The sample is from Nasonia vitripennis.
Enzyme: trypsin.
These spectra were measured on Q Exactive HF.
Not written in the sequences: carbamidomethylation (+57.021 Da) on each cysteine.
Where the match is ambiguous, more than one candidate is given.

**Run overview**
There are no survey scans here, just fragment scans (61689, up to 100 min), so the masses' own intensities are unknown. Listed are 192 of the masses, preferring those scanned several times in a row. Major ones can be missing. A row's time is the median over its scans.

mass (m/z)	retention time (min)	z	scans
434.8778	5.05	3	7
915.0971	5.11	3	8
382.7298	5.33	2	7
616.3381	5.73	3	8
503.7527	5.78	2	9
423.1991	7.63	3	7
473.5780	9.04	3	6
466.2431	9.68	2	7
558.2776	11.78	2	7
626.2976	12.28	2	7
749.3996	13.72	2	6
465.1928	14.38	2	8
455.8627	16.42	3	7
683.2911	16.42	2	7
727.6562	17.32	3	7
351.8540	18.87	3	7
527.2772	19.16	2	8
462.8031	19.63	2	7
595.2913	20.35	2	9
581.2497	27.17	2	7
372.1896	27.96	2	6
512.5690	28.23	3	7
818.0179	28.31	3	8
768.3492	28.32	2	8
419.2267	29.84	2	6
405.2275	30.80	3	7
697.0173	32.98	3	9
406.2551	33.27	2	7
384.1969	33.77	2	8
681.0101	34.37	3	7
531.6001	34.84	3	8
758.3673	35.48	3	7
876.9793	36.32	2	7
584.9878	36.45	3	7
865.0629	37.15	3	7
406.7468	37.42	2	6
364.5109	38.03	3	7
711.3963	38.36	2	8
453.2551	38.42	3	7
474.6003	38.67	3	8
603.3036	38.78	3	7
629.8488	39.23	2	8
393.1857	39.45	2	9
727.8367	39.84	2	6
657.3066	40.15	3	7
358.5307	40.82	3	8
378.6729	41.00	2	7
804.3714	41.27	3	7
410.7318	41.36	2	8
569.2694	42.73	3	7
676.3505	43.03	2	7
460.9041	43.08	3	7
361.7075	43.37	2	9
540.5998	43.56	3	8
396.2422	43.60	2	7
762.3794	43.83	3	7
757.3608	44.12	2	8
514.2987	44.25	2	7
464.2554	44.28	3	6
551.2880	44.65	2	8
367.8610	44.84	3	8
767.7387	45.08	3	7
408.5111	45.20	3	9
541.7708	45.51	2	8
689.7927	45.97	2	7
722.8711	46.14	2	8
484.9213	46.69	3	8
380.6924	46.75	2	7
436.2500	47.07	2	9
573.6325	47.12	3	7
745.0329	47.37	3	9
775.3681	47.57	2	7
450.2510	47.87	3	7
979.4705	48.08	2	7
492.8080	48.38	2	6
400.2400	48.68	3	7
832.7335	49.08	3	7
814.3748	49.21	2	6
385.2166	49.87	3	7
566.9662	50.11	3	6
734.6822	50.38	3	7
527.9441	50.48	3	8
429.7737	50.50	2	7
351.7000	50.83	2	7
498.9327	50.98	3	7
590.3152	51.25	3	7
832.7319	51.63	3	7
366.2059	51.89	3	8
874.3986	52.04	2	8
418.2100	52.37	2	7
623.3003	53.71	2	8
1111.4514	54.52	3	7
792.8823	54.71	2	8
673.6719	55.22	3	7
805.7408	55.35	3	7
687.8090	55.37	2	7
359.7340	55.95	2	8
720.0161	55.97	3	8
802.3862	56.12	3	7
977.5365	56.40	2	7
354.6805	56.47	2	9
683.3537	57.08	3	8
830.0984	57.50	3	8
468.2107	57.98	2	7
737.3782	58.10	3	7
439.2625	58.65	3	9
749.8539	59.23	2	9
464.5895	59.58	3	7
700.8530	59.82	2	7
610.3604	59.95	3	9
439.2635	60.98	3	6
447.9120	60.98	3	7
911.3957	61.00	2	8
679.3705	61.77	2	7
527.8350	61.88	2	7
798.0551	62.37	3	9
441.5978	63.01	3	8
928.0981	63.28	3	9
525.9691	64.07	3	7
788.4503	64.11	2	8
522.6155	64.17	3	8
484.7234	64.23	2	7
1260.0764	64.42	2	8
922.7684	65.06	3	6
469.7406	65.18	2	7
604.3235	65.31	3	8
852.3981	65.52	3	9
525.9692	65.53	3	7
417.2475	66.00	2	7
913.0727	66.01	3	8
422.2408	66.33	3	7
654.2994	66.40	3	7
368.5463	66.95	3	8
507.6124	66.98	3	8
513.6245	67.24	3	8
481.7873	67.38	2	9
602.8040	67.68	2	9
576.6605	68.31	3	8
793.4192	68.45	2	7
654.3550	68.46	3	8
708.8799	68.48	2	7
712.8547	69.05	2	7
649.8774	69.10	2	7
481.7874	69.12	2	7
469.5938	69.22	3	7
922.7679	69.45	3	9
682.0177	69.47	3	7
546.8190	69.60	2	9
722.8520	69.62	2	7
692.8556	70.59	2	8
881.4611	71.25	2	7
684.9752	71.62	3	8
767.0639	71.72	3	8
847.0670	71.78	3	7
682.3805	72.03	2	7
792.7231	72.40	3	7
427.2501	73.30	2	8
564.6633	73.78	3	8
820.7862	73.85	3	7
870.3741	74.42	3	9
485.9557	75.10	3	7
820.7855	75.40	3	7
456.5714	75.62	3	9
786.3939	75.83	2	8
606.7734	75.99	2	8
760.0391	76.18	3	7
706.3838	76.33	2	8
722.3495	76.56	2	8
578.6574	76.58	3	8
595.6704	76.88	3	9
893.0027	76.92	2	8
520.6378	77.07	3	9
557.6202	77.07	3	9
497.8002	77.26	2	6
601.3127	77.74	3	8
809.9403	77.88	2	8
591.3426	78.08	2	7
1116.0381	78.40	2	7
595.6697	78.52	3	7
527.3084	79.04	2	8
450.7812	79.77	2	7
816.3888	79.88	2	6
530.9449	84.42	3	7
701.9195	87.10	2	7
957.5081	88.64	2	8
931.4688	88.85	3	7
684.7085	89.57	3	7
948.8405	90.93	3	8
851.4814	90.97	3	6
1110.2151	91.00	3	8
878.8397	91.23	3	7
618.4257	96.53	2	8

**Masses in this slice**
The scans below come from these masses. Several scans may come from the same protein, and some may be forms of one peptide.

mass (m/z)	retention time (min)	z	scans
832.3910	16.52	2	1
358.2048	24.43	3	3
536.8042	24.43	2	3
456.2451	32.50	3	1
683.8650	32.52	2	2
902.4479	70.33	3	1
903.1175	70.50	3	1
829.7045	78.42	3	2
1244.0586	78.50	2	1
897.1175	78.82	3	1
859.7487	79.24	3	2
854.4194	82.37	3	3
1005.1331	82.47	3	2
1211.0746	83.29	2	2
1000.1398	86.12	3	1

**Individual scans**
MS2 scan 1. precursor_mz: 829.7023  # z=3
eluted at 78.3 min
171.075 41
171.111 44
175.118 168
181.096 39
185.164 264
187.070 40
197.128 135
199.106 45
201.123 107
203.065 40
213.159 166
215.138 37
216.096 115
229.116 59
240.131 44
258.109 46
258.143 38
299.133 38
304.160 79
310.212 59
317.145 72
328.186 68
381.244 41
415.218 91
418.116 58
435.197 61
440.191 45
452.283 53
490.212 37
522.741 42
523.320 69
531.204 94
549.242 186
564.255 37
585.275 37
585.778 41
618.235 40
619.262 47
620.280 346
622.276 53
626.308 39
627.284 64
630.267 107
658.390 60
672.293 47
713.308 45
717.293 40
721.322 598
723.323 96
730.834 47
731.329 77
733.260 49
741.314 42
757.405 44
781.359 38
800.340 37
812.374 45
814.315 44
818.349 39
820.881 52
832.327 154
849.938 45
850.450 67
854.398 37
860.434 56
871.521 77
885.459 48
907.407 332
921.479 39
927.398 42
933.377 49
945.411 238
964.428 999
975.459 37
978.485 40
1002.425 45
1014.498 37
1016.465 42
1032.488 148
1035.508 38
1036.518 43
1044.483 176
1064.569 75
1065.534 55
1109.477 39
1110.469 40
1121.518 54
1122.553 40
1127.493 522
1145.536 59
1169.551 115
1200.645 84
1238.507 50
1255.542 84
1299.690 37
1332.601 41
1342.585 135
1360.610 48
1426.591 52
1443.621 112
Best match: LVDSPCCIVTSQYGWTANMER
Posterior probability: 90%
Protein: Heat shock protein 83 (A0A7M7GKI1)
Peak annotations:
y1 175.118
a2 185.164
internal-VT 201.123
internal-DS 203.065
b2 213.159
internal-SQ 216.096
internal-TSQ-H2O 299.133
y2 304.160
internal-TSQ 317.145
b3 328.186
b4 415.218
y3 435.197
internal-PCCI 531.204
y4 549.242
y9^2 564.255
y5 620.280
internal-PCCIV 630.267
b6 672.293
y12-H2O^2 713.308
y6 721.322
b7-H2O 814.315
b7 832.327
y7 907.407
b8-H2O 927.398
b8 945.411
y8 964.428
b9 1044.483
y9-H2O 1109.477
y9-NH3 1110.469
y9 1127.493
b10 1145.536
y10-NH3 1238.507
y10 1255.542
y11 1342.585
b12 1360.610
y12-NH3 1426.591
y12 1443.621

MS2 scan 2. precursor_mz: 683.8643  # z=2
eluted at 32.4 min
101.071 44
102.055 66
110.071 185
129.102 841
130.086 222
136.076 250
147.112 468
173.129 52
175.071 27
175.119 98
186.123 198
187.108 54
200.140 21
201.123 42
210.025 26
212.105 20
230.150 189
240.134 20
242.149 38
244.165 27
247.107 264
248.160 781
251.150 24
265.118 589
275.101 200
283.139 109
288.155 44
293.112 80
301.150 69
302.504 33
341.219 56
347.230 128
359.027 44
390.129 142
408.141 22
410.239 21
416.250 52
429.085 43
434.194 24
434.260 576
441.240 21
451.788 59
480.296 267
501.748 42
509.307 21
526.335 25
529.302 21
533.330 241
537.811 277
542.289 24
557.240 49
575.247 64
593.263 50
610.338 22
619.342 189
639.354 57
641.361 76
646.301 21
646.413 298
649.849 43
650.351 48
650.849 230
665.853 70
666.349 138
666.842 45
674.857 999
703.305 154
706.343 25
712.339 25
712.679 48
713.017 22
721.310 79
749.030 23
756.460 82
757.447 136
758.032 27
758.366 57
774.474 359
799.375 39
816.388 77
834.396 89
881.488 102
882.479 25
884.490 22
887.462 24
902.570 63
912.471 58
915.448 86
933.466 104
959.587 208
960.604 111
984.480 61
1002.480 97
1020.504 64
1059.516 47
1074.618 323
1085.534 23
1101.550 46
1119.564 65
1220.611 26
Best match: EYDGKQLVSVTK
Posterior probability: 99%
Protein: Heat shock protein 83 (A0A7M7GKI1)
Peak annotations:
Q immonium 101.071
a1 102.055
y1-H2O 129.102
y1-NH3 130.086
Y immonium 136.076
y1 147.112
internal-VT-CO 173.129
internal-GK 186.123
internal-VS 187.108
internal-VT 201.123
y2-H2O 230.150
internal-QL 242.149
y2 248.160
a2 265.118
b2-H2O 275.101
internal-SVT 288.155
b2 293.112
internal-DGK 301.150
internal-QLV 341.219
y3 347.230
b3-H2O 390.129
b3 408.141
y4-H2O 416.250
y4 434.260
y8^2 451.788
y9^2 480.296
b9-H2O^2 501.748
y10-NH3^2 529.302
y5 533.330
y10^2 537.811
b5-H2O 575.247
b5 593.263
y11-H2O^2 610.338
y11^2 619.342
y6 646.413
parent-H2O^2 674.857
b6-H2O 703.305
b6 721.310
y7-H2O 756.460
y7-NH3 757.447
y7 774.474
b7-H2O 816.388
b7 834.396
y8 902.570
b8-H2O 915.448
b8 933.466
y9 959.587
b9-H2O 1002.480
b9 1020.504
y10 1074.618
b10-H2O 1101.550
b10 1119.564
b11 1220.611

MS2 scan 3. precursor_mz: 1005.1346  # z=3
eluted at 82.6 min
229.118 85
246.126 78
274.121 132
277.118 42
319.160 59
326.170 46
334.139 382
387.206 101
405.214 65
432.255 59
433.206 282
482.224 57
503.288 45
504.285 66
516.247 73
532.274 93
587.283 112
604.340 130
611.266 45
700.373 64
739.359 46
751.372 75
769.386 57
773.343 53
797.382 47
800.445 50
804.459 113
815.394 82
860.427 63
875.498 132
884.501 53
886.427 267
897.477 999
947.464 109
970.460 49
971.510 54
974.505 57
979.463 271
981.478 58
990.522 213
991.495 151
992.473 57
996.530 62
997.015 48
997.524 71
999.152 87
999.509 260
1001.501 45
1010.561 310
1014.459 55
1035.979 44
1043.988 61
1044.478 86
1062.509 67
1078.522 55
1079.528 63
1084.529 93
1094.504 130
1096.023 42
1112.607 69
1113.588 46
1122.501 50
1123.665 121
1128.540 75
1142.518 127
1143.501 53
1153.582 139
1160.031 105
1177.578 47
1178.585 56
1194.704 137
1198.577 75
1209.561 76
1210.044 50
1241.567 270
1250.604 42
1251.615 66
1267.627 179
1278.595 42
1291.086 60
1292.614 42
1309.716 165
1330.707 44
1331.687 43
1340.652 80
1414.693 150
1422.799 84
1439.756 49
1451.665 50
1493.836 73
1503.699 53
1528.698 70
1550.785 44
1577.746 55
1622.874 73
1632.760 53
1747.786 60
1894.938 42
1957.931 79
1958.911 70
Best match: GFEVVYMTEPIDEYVVQQM(ox)KEYDGK
Posterior probability: 99%
Protein: Heat shock protein 83 (A0A7M7GKI1)
Peak annotations:
y3 319.160
internal-PID 326.170
b3 334.139
a4 405.214
b4 433.206
y4 482.224
b5 532.274
y5 611.266
y6 739.359
y16-CH4SO^2 947.464
y16-H2O^2 970.460
y16^2 979.463
y8 1014.459
y17^2 1043.988
y18-CH4SO^2 1062.509
y18^2 1094.504
y9 1142.518
y19^2 1160.031
y10-CH4SO 1177.578
y10-CH4SO 13C 1178.585
y10 1241.567
y21^2 1291.086
y11 1340.652
y12 1503.699
y13 1632.760
y14 1747.786
y16 1957.931
Probably mixed in: CLIEALDAILPPSRPTDK (2+, m/z 1005.04): b2 274.121, b3 387.206, b4 516.247, b5 587.283, b6 700.373, b7 815.394, b8 886.427, y8 897.477, y9 1010.561, b10 1112.607, y12 1309.716, y13 1422.799, y14 1493.836, y15 1622.874

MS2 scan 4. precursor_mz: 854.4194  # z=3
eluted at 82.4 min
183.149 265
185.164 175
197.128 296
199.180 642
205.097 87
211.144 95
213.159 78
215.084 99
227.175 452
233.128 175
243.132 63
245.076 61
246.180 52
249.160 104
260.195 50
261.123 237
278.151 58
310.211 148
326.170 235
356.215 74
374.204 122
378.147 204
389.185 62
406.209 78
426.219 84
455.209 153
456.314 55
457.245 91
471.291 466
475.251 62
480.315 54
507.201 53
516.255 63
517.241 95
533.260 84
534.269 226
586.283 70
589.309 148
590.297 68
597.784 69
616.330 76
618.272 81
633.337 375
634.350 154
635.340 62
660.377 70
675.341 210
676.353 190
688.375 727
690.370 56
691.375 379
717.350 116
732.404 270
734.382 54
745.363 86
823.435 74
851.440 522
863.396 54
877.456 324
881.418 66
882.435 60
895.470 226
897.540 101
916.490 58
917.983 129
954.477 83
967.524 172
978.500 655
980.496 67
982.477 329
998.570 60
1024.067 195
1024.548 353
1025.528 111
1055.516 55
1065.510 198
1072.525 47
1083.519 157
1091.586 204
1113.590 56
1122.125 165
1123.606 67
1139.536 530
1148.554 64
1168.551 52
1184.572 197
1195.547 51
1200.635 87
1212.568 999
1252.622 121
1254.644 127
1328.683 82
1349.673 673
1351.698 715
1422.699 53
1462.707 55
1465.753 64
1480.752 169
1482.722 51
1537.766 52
Best match: RGFEVVYMTEPIDEYVVQQMK
Posterior probability: 99%
Protein: Heat shock protein 83 (A0A7M7GKI1)
Peak annotations:
y2-NH3 261.123
y2 278.151
internal-PID 326.170
y3-NH3 389.185
y3 406.209
b7^2 426.219
internal-EPID 455.209
internal-FEVV 475.251
y4-H2O 516.255
y4-NH3 517.241
b9-H2O^2 533.260
y4 534.269
b5 589.309
b10-H2O^2 597.784
internal-PIDEY 618.272
y5 633.337
a6 660.377
y11^2 675.341
b6 688.375
y6 732.404
b7 851.440
y7 895.470
b8 982.477
b9-H2O 1065.510
b9 1083.519
y9 1139.536
a10 1184.572
b10-NH3 1195.547
b10 1212.568
y10 1252.622
y11 1349.673
b12 1422.699

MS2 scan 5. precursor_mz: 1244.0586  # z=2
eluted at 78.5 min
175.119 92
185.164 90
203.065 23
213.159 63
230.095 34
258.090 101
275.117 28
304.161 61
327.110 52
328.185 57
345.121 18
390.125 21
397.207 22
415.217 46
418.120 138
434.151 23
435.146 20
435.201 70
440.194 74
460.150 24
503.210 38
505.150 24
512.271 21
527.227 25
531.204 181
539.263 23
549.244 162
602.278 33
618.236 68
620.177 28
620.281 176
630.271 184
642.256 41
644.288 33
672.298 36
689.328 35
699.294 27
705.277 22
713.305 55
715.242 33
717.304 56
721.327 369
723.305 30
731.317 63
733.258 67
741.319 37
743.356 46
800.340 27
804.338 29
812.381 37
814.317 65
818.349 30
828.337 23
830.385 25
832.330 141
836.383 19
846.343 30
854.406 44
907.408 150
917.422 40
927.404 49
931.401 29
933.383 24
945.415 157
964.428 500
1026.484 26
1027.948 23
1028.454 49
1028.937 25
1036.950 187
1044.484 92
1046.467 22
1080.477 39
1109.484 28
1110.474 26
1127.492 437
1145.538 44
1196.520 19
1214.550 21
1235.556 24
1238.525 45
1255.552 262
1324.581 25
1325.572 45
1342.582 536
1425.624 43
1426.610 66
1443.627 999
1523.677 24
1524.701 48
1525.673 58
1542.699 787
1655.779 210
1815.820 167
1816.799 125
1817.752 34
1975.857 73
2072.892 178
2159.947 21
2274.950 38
The same neutral mass as scan 1, in a different charge state and at about the same time. Shared peaks include that scan's y5, y6, y7, y8, y9, y10, y11 and y12.
Best match: LVDSPCCIVTSQYGWTANMER
Posterior probability: 99%
Protein: Heat shock protein 83 (A0A7M7GKI1)
Peak annotations:
y1 175.119
a2 185.164
internal-DS 203.065
b2 213.159
internal-PC-CO 230.095
internal-PC 258.090
y2 304.161
internal-SPC-H2O 327.110
b3 328.185
internal-SPC 345.121
b4-H2O 397.207
b4 415.217
internal-PCC 418.120
internal-CCI 434.151
y3 435.201
internal-DSPC 460.150
internal-SPCC 505.150
b5 512.271
internal-PCCI 531.204
y4 549.244
y5 620.281
internal-PCCIV 630.271
b6 672.298
y6 721.327
internal-PCCIVT 731.317
a7 804.338
b7-H2O 814.317
b7 832.330
y7 907.408
a8 917.422
b8-H2O 927.404
b8 945.415
y8 964.428
y17-H2O^2 1027.948
y17-H2O^2 13C 1028.454
y17^2 1036.950
b9 1044.484
y9-H2O 1109.484
y9-NH3 1110.474
y9 1127.492
b10 1145.538
b11-H2O 1214.550
y10-NH3 1238.525
y10 1255.552
y11-H2O 1324.581
y11 1342.582
y12-H2O 1425.624
y12-NH3 1426.610
y12 1443.627
b13 1523.677
y13-NH3 1525.673
y13 1542.699
y14 1655.779
y15 1815.820
y16 1975.857
y17 2072.892
y19 2274.950

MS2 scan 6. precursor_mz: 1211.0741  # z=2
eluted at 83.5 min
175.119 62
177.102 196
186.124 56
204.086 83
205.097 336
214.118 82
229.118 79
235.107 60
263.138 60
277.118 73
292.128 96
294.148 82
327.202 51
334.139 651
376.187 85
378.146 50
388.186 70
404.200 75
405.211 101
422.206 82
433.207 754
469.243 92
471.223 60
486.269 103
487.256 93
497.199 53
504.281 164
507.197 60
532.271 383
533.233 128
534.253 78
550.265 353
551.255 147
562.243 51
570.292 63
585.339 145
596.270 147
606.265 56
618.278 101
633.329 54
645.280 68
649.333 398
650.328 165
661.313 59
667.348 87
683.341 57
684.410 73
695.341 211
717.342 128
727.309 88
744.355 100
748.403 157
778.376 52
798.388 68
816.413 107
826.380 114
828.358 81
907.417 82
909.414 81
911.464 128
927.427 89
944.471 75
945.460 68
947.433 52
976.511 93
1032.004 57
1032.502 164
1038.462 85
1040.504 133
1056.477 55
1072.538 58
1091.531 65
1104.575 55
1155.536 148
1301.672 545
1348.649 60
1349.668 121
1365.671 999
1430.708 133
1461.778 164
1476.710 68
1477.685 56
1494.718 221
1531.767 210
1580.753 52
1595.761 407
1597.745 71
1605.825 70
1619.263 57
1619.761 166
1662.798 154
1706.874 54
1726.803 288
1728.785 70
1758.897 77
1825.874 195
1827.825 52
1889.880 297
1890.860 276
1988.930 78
Compared with scan 3, this peptide measures about 592.25 Da lighter. Recurring here: scan 3's b3, b4 and b5. Moved by the same mass: that scan's y8 to 422.206 (y3 here), y9 to 550.265 (y4 here), y10 to 649.333 (y5 here), y11 to 748.403 (y6 here), y12 to 911.464 (y7 here).
Best match: GFEVVYMTEPIDEYVVQQM(ox)K
Posterior probability: 99%
Protein: Heat shock protein 83 (A0A7M7GKI1)
Peak annotations:
a2 177.102
b2 205.097
internal-EV 229.118
internal-VY 263.138
y2-NH3 277.118
y2 294.148
internal-VVQ 327.202
b3 334.139
internal-FEV 376.187
a4 405.211
y3 422.206
b4 433.207
y4-CH4SO 486.269
a5 504.281
b5 532.271
y4-NH3 533.233
y4 550.265
y5-CH4SO 585.339
internal-PIDEY 618.278
y5 649.333
a6 667.348
y11^2 683.341
b6 695.341
internal-PIDEYV 717.342
y6 748.403
y13^2 798.388
b7 826.380
b8-H2O 909.414
y7 911.464
b8 927.427
y8-CH4SO 976.511
b9-H2O 1038.462
y8 1040.504
b9 1056.477
y9-CH4SO 1091.531
y9 1155.536
y11-CH4SO 1301.672
y11-NH3 1348.649
y11 1365.671
y12-CH4SO 1430.708
y12-H2O 1476.710
y12-NH3 1477.685
y12 1494.718
y13-CH4SO 1531.767
y13 1595.761
y14-CH4SO 1662.798
y14 1726.803
y15-CH4SO 1825.874
y15 1889.880
y16 1988.930

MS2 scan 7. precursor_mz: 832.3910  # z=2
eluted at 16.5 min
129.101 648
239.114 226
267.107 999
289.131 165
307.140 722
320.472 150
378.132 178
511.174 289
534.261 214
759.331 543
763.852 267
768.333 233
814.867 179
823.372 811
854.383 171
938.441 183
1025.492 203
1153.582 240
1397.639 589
Best match: HEEDKSKFENLCK
Posterior probability: 99%
Protein: Heat shock protein 83 (A0A7M7GKI1)
Peak annotations:
y1-H2O 129.101
a2 239.114
b2 267.107
y2-H2O 289.131
y2 307.140
b3-H2O 378.132
b4 511.174
y4 534.261
b12^2 759.331
y12^2 763.852
parent-H2O^2 823.372
b7 854.383
y8 1025.492
y9 1153.582
y11 1397.639

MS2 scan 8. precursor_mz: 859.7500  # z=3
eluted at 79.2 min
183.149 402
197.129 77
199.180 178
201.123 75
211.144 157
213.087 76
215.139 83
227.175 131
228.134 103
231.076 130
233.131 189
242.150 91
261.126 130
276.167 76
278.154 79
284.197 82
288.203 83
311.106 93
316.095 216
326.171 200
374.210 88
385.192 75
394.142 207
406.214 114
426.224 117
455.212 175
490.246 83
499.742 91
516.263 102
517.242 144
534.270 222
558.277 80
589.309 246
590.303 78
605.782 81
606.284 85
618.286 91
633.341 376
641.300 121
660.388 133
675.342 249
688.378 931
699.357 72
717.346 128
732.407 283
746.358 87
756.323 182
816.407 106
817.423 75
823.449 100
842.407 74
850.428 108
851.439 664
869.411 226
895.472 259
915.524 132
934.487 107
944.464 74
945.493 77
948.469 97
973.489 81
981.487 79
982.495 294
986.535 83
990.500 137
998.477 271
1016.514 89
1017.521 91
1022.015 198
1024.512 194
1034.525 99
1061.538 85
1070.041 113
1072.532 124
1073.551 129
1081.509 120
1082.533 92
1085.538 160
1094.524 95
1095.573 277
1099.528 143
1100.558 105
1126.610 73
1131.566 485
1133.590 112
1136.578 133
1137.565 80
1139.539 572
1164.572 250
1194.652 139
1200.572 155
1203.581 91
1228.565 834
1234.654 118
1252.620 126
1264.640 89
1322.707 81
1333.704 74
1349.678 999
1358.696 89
Relative to scan 4, the neutral mass is about 15.99 Da heavier. Shared peaks include scan 4's y4, y5, y6, y7, y9, y10, y11 and y11^2. Shifted by that mass: scan 4's b8 to 998.477, b9 to 1099.528, b10 to 1228.565.
Best match: RGFEVVYM(ox)TEPIDEYVVQQMK
Posterior probability: 99%
Protein: Heat shock protein 83 (A0A7M7GKI1)
Peak annotations:
internal-PI-CO 183.149
internal-PI 211.144
internal-VQ 228.134
y2-NH3 261.126
y2 278.154
internal-YM(ox) 311.106
internal-PID 326.171
y3 406.214
b7^2 426.224
internal-EPID 455.212
b4 490.246
b8^2 499.742
y4-H2O 516.263
y4-NH3 517.242
y4 534.270
b5 589.309
b10-H2O^2 605.782
b10-H2O^2 13C 606.284
y5 633.341
a6 660.388
y11^2 675.342
b6 688.378
internal-PIDEYV 717.346
y6 732.407
a7 823.449
b7 851.439
y7 895.472
b8 998.477
y8 1024.512
b9-H2O 1081.509
b9 1099.528
y9 1139.539
b10-CH4SO 1164.572
a10 1200.572
b10 1228.565
y10 1252.620
y11 1349.678

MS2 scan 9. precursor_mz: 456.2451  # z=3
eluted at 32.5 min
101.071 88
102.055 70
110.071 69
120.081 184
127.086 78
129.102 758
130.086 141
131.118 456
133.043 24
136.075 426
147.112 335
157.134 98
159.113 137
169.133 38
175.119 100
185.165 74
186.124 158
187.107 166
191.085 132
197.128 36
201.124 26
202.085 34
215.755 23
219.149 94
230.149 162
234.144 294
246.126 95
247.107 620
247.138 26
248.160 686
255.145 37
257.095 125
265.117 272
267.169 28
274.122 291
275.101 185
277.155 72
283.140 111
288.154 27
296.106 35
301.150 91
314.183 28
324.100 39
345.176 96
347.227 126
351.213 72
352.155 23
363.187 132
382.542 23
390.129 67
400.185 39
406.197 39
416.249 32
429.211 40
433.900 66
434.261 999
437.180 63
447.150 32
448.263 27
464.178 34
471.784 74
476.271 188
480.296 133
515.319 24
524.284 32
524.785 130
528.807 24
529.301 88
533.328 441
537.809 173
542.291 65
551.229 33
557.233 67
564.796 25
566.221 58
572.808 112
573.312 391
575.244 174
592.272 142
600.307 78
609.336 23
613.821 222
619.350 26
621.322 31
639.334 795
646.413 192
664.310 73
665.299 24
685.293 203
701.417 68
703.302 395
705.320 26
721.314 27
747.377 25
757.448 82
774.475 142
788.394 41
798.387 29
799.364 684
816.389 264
Same neutral mass as scan 2, in a different charge state and at about the same time. The peaks in common include scan 2's y2, y3, y4, y5, y6, y7, y9^2 and y10^2.
Best match: EYDGKQLVSVTK
Posterior probability: 99%
Protein: Heat shock protein 83 (A0A7M7GKI1)
Peak annotations:
Q immonium 101.071
a1 102.055
y1-H2O 129.102
y1-NH3 130.086
Y immonium 136.075
y1 147.112
y2-H2O 230.149
y2 248.160
a2 265.117
y5^2 267.169
b2-H2O 275.101
internal-SVT 288.154
internal-DGK 301.150
internal-GKQ 314.183
y3 347.227
b6-H2O^2 352.155
b3-H2O 390.129
y4-H2O 416.249
internal-DGKQ 429.211
y4 434.261
b4-H2O 447.150
y9-NH3^2 471.784
y9^2 480.296
y5-H2O 515.319
y10-H2O^2 528.807
y10-NH3^2 529.301
y5 533.328
y10^2 537.809
b5-H2O 575.244
y6 646.413
b6-H2O 703.302
b6 721.314
y7-NH3 757.448
y7 774.475
b7-H2O 816.389
Probably mixed in: LCYLESK (2+, m/z 456.73): y2 234.144, b2 274.122, y3 363.187, y4 476.271, y5 639.334, y6 799.364

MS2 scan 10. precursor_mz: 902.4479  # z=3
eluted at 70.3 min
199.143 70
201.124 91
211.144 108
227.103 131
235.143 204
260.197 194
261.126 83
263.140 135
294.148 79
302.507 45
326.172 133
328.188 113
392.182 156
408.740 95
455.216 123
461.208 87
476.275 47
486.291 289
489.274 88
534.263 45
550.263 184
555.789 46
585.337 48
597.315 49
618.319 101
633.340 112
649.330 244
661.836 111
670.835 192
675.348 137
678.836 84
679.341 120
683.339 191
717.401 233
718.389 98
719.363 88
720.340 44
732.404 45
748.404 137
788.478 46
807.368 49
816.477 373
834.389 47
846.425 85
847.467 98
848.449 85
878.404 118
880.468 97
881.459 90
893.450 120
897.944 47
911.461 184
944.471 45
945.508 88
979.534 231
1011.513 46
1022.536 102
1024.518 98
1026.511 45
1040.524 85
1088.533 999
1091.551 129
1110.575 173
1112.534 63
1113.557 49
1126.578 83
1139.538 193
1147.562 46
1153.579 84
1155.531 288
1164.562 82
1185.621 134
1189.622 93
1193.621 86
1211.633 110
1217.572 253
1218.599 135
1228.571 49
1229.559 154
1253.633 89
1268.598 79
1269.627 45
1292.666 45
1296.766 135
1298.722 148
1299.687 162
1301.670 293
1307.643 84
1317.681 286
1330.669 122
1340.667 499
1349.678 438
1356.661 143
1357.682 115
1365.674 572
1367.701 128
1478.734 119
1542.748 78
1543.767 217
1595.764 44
Relative to scan 8, this peptide measures about 128.09 Da heavier. Moved by the same mass: that scan's b5 to 717.401 (b6 here), b6 to 816.477 (b7 here), b7 to 979.534 (b8 here).
Best match: KRGFEVVYMTEPIDEYVVQQM(ox)K
Posterior probability: 99%
Protein: Heat shock protein 83 (A0A7M7GKI1)
Peak annotations:
y2 294.148
internal-PID 326.172
internal-EYV 392.182
b7^2 408.740
internal-EPID 455.216
y4 550.263
b9^2 555.789
y5-CH4SO 585.337
b10-H2O^2 597.315
y5 649.330
b11-H2O^2 661.836
b11^2 670.835
y11^2 683.339
b6 717.401
b12^2 719.363
y6 748.404
a7 788.478
b7 816.477
y7-CH4SO 847.467
b15^2 897.944
y7 911.461
b8 979.534
y8 1040.524
b9 1110.575
y9 1155.531
b10-H2O 1193.621
b10 1211.633
y10 1268.598
y11-CH4SO 1301.670
b11 1340.667
y11 1365.674
y13 1595.764
Probably mixed in: VVEFLEPIASGNSAESR (2+, m/z 902.96): b2 199.143, b3 328.188, y11 1088.533, y12 1217.572, b15 1543.767

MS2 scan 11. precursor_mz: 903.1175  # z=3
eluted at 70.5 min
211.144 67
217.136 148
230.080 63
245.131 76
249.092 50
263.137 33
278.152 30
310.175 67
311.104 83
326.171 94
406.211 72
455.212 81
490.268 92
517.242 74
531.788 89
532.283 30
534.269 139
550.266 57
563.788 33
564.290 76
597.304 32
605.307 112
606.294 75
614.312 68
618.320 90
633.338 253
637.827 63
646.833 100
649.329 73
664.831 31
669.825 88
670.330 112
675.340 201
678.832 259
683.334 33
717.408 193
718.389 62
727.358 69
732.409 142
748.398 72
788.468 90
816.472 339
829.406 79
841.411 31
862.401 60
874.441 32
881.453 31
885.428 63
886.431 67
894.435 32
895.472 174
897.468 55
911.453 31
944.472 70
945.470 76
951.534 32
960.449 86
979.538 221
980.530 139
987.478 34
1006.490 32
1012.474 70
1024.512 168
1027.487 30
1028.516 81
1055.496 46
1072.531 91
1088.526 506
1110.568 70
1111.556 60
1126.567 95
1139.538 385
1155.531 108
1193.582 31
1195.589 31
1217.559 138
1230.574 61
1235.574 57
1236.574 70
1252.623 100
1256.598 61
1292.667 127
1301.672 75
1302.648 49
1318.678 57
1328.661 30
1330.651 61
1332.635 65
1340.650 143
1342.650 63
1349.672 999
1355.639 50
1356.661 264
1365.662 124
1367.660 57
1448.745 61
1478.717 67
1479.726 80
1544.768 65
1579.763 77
Best match: KRGFEVVYM(ox)TEPIDEYVVQQMK isolated at M+2
Posterior probability: 99%
Protein: Heat shock protein 83 (A0A7M7GKI1)
Peak annotations:
internal-PI 211.144
internal-M(ox)T 249.092
internal-VY 263.137
y2 278.152
internal-YM(ox) 311.104
internal-PID 326.171
y3 406.211
internal-EPID 455.212
b8^2 490.268
y4-NH3 517.242
y4 534.269
b9^2 563.788
b9^2 13C 564.290
b10-H2O^2 605.307
b10^2 614.312
y5 633.338
b11-H2O^2 669.825
b11-H2O^2 13C 670.330
y11^2 675.340
b11^2 678.832
b6 717.408
b12^2 727.358
y6 732.409
b7 816.472
b14^2 841.411
y7 895.472
a8 951.534
b8 979.538
y8 1024.512
b9 1126.567
y9 1139.538
y10 1252.623
b11-CH4SO 1292.667
a11 1328.661
y11 1349.672
b11 1356.661
y12 1478.717
y12 13C 1479.726
y13 1579.763

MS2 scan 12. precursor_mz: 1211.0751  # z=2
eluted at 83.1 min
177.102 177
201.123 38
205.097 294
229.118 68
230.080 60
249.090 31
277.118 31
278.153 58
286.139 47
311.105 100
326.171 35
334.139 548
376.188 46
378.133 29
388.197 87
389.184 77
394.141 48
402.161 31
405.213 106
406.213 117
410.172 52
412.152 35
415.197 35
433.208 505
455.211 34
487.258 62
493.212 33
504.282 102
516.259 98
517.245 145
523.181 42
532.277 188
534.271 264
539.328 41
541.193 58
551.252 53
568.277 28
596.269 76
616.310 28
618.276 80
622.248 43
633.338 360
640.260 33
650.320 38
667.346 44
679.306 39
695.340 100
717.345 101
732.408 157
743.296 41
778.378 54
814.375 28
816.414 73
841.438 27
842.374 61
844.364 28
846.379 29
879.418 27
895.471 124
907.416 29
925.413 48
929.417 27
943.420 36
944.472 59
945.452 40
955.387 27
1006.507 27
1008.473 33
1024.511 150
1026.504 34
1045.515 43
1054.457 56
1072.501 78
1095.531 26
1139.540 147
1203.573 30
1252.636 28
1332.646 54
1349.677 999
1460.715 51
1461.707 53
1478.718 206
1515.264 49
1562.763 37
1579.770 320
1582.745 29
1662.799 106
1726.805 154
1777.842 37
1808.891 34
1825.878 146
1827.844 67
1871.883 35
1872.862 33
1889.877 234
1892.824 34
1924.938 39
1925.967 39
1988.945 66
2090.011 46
The same precursor as scan 6 and at about the same time. A modification may sit on another residue here, which would move the fragments between the two sites. The peaks in common include scan 6's b2, b3, b4, b5, b6, y14, y15 and y16.
Best match: GFEVVYM(ox)TEPIDEYVVQQMK
Posterior probability: 99%
Protein: Heat shock protein 83 (A0A7M7GKI1)
Peak annotations:
a2 177.102
internal-EV-CO 201.123
b2 205.097
internal-EV 229.118
internal-M(ox)T 249.090
internal-FE 277.118
y2 278.153
internal-YM(ox) 311.105
internal-PID 326.171
b3 334.139
internal-FEV 376.188
internal-M(ox)TE 378.133
y3-NH3 389.184
internal-YM(ox)T-H2O 394.141
a4 405.213
y3 406.213
internal-VYM(ox) 410.172
internal-YM(ox)T 412.152
b4-H2O 415.197
b4 433.208
internal-EPID 455.211
a5 504.282
y4-H2O 516.259
y4-NH3 517.245
b5 532.277
y4 534.271
internal-YM(ox)TE 541.193
y5-NH3 616.310
internal-PIDEY 618.276
y5 633.338
a6 667.346
b6 695.340
internal-PIDEYV 717.345
y6 732.408
b7-CH4SO 778.378
a7 814.375
b7 842.374
y7 895.471
b8-H2O 925.413
b8 943.420
y8-H2O 1006.507
b9-CH4SO 1008.473
y8 1024.511
b9-H2O 1054.457
y9 1139.540
y11-NH3 1332.646
y11 1349.677
y12-H2O 1460.715
y12-H2O 13C 1461.707
y12 1478.718
y13 1579.770
y14-CH4SO 1662.799
y14 1726.805
y15-CH4SO 1825.878
y15 1889.877
y16-CH4SO 1924.938
y16 1988.945

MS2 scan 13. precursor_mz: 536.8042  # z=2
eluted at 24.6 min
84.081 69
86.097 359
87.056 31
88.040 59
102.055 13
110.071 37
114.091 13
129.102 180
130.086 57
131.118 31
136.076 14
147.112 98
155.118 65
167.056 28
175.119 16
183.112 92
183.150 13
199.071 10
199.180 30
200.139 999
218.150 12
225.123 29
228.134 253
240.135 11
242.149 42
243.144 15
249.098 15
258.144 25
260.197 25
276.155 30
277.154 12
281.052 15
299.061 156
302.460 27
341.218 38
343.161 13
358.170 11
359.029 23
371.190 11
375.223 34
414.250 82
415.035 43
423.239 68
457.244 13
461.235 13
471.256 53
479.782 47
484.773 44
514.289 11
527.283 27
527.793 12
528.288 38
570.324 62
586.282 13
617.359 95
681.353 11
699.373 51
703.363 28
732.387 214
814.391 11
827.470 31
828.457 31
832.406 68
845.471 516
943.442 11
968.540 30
Best match: NILDNKVEK
Posterior probability: 99%
Protein: Heat shock protein 83 (A0A7M7GKI1)
Peak annotations:
K-NH3 immonium 84.081
L/I immonium 86.097
a1 87.056
D immonium 88.040
E immonium 102.055
y1-H2O 129.102
y1-NH3 130.086
y1 147.112
a2 200.139
b2 228.134
internal-NK 243.144
y2-H2O 258.144
y2 276.155
b3 341.218
internal-LDN 343.161
internal-DNK 358.170
y3 375.223
y7^2 423.239
internal-LDNK 471.256
y8^2 479.782
parent-H2O^2 527.793
parent-NH3^2 528.288
y5 617.359
b6-NH3 681.353
y6 732.387
y7 845.471
Probably mixed in: LQELEDQAK (2+, m/z 537.28): y2 218.150, b2 242.149, b3 371.190, y4 461.235, y6 703.363, y7 832.406

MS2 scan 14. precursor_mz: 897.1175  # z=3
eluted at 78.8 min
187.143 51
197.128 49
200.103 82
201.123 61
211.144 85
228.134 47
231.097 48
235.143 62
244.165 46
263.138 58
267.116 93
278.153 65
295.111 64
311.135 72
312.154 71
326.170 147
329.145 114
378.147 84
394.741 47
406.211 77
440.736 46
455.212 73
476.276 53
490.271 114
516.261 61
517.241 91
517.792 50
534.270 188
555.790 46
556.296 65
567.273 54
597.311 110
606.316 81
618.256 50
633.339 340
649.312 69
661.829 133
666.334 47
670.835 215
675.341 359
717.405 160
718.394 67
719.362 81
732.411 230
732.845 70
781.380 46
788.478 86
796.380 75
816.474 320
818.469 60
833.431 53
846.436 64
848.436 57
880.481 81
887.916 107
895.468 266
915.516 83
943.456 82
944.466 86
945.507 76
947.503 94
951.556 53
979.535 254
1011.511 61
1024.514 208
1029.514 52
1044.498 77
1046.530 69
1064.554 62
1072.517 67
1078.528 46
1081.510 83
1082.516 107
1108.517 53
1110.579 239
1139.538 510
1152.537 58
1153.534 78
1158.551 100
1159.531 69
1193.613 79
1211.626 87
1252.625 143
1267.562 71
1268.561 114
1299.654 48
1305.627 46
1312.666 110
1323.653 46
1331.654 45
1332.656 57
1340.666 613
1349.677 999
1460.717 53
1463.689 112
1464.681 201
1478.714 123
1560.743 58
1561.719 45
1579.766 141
Relative to scan 10, this peptide measures about 15.99 Da lighter. The peaks in common include that scan's b7, b8, b9, b9^2, b10, b11, b11^2 and b12^2. Moved by the same mass: scan 10's y2 to 278.153, y4 to 534.270, y5 to 633.339, y6 to 732.411, y7 to 895.468.
Best match: KRGFEVVYMTEPIDEYVVQQMK
Posterior probability: 99%
Protein: Heat shock protein 83 (A0A7M7GKI1)
Peak annotations:
internal-PI 211.144
internal-VQ 228.134
internal-TE 231.097
internal-VY-CO 235.143
internal-VY 263.138
internal-YM-CO 267.116
y2 278.153
internal-YM 295.111
internal-PID 326.170
y3 406.211
internal-EPID 455.212
b8^2 490.271
y4-H2O 516.261
y4-NH3 517.241
y4 534.270
b9^2 555.790
b10-H2O^2 597.311
b10^2 606.316
y5 633.339
b11-H2O^2 661.829
y11-H2O^2 666.334
b11^2 670.835
y11^2 675.341
b6 717.405
b12^2 719.362
y6 732.411
y13-H2O^2 781.380
a7 788.478
b7 816.474
y7 895.468
b8 979.535
y8 1024.514
b9 1110.579
y9 1139.538
b10-H2O 1193.613
b10 1211.626
y10 1252.625
a11 1312.666
y11-H2O 1331.654
y11-NH3 1332.656
b11 1340.666
y11 1349.677
y12-H2O 1460.717
y12 1478.714
y13 1579.766

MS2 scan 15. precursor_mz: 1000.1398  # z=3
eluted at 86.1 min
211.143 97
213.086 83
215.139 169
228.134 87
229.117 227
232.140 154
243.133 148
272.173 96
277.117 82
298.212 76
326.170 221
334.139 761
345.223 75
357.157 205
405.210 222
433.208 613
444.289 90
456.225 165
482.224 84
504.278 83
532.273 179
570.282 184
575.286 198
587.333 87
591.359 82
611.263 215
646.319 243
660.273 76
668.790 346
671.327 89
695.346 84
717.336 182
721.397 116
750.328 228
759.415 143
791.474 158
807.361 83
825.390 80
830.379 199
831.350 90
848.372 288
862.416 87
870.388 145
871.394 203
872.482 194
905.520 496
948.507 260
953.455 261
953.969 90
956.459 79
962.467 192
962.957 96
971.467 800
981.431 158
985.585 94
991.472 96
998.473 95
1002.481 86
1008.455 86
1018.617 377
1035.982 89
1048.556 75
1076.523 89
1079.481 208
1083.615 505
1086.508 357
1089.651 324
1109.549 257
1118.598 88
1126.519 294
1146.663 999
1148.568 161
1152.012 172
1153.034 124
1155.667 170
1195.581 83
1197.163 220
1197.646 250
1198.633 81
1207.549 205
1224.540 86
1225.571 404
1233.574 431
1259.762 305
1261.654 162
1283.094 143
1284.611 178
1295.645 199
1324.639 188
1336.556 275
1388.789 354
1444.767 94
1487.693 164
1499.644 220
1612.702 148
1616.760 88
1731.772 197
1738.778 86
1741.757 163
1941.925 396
Best match: GFEVVYMTEPIDEYVVQQMKEYDGK isolated at M+1
Posterior probability: 99%
Protein: Heat shock protein 83 (A0A7M7GKI1)
Peak annotations:
internal-PID 326.170
b3 334.139
a4 405.210
b4 433.208
y4 482.224
a5 504.278
b5 532.273
y5 611.263
b6 695.346
y7 870.388
y7 13C 871.394
y16-H2O^2 962.467
y16-NH3^2 962.957
y16^2 971.467
y8-NH3 981.431
y8 998.473
y17^2 1035.982
y18^2 1086.508
y9 1126.519
y19^2 1152.012
y20-H2O^2 1224.540
y10 1225.571
y20^2 1233.574
y21^2 1283.094
y11 1324.639
y12 1487.693
y13 1616.760
y14 1731.772
y16 1941.925

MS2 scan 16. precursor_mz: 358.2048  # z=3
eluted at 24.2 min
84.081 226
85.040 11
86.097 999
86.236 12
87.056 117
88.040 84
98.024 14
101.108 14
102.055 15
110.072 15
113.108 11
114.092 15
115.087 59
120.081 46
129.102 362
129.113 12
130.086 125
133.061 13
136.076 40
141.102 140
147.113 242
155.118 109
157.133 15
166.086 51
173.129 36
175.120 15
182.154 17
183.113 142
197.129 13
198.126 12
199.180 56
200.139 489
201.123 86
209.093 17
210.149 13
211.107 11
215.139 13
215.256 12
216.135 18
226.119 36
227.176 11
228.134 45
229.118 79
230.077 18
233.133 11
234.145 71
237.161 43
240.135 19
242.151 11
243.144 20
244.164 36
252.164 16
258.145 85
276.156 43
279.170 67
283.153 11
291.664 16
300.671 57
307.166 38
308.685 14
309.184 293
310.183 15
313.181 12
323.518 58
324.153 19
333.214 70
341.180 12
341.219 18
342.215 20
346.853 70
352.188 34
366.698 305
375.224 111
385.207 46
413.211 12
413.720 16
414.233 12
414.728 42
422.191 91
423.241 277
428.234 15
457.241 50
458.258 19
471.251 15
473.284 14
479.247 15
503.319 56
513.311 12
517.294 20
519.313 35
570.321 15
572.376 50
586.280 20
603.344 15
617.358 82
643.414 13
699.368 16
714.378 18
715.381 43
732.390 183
Same neutral mass as scan 13, in a different charge state and at about the same time. Recurring here: that scan's b2, b3, y1, y2, y3, y5, y6 and y7^2.
Best match: NILDNKVEK
Posterior probability: 99%
Protein: Heat shock protein 83 (A0A7M7GKI1)
Peak annotations:
K-NH3 immonium 84.081
L/I immonium 86.097
a1 87.056
D immonium 88.040
K immonium 101.108
E immonium 102.055
y1-H2O 129.102
y1-NH3 130.086
y1 147.113
internal-IL-CO 199.180
a2 200.139
internal-LD-CO 201.123
b2-NH3 211.107
internal-IL 227.176
b2 228.134
internal-LD 229.118
internal-DN 230.077
internal-NK 243.144
y4^2 252.164
y2-H2O 258.145
y2 276.156
y5-NH3^2 300.671
y5^2 309.184
b6-NH3^2 341.180
b3 341.219
internal-NKV 342.215
y6^2 366.698
y3 375.224
y7-H2O^2 414.233
y7-NH3^2 414.728
y7^2 423.241
internal-DNKV 457.241
y4 503.319
y5 617.358
y6-H2O 714.378
y6 732.390

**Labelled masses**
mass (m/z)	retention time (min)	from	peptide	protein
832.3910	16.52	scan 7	HEEDKSKFENLCK	Heat shock protein 83 (A0A7M7GKI1)
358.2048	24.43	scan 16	NILDNKVEK	Heat shock protein 83 (A0A7M7GKI1)
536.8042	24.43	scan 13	NILDNKVEK	Heat shock protein 83 (A0A7M7GKI1)
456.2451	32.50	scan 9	EYDGKQLVSVTK	Heat shock protein 83 (A0A7M7GKI1)
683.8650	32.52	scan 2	EYDGKQLVSVTK	Heat shock protein 83 (A0A7M7GKI1)
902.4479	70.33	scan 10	KRGFEVVYMTEPIDEYVVQQM(ox)K	Heat shock protein 83 (A0A7M7GKI1)
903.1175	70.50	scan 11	KRGFEVVYM(ox)TEPIDEYVVQQMK isolated at M+2	Heat shock protein 83 (A0A7M7GKI1)
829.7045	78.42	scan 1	LVDSPCCIVTSQYGWTANMER	Heat shock protein 83 (A0A7M7GKI1)
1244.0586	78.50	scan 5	LVDSPCCIVTSQYGWTANMER	Heat shock protein 83 (A0A7M7GKI1)
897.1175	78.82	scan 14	KRGFEVVYMTEPIDEYVVQQMK	Heat shock protein 83 (A0A7M7GKI1)
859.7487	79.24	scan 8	RGFEVVYM(ox)TEPIDEYVVQQMK	Heat shock protein 83 (A0A7M7GKI1)
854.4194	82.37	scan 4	RGFEVVYMTEPIDEYVVQQMK	Heat shock protein 83 (A0A7M7GKI1)
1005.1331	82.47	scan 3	GFEVVYMTEPIDEYVVQQM(ox)KEYDGK	Heat shock protein 83 (A0A7M7GKI1)
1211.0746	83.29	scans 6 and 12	GFEVVYM(ox)TEPIDEYVVQQMK	Heat shock protein 83 (A0A7M7GKI1)
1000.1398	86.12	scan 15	GFEVVYMTEPIDEYVVQQMKEYDGK isolated at M+1	Heat shock protein 83 (A0A7M7GKI1)

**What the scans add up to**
- Scans 1, 2, 3, 4, 5, 6, 7, 8, 9, 10, 11, 12, 13, 14, 15 and 16: 8 peptides of Heat shock protein 83 (A0A7M7GKI1). These scans cover residues 505-538, 553-565, 569-577 and 584-604 of its 723 residues.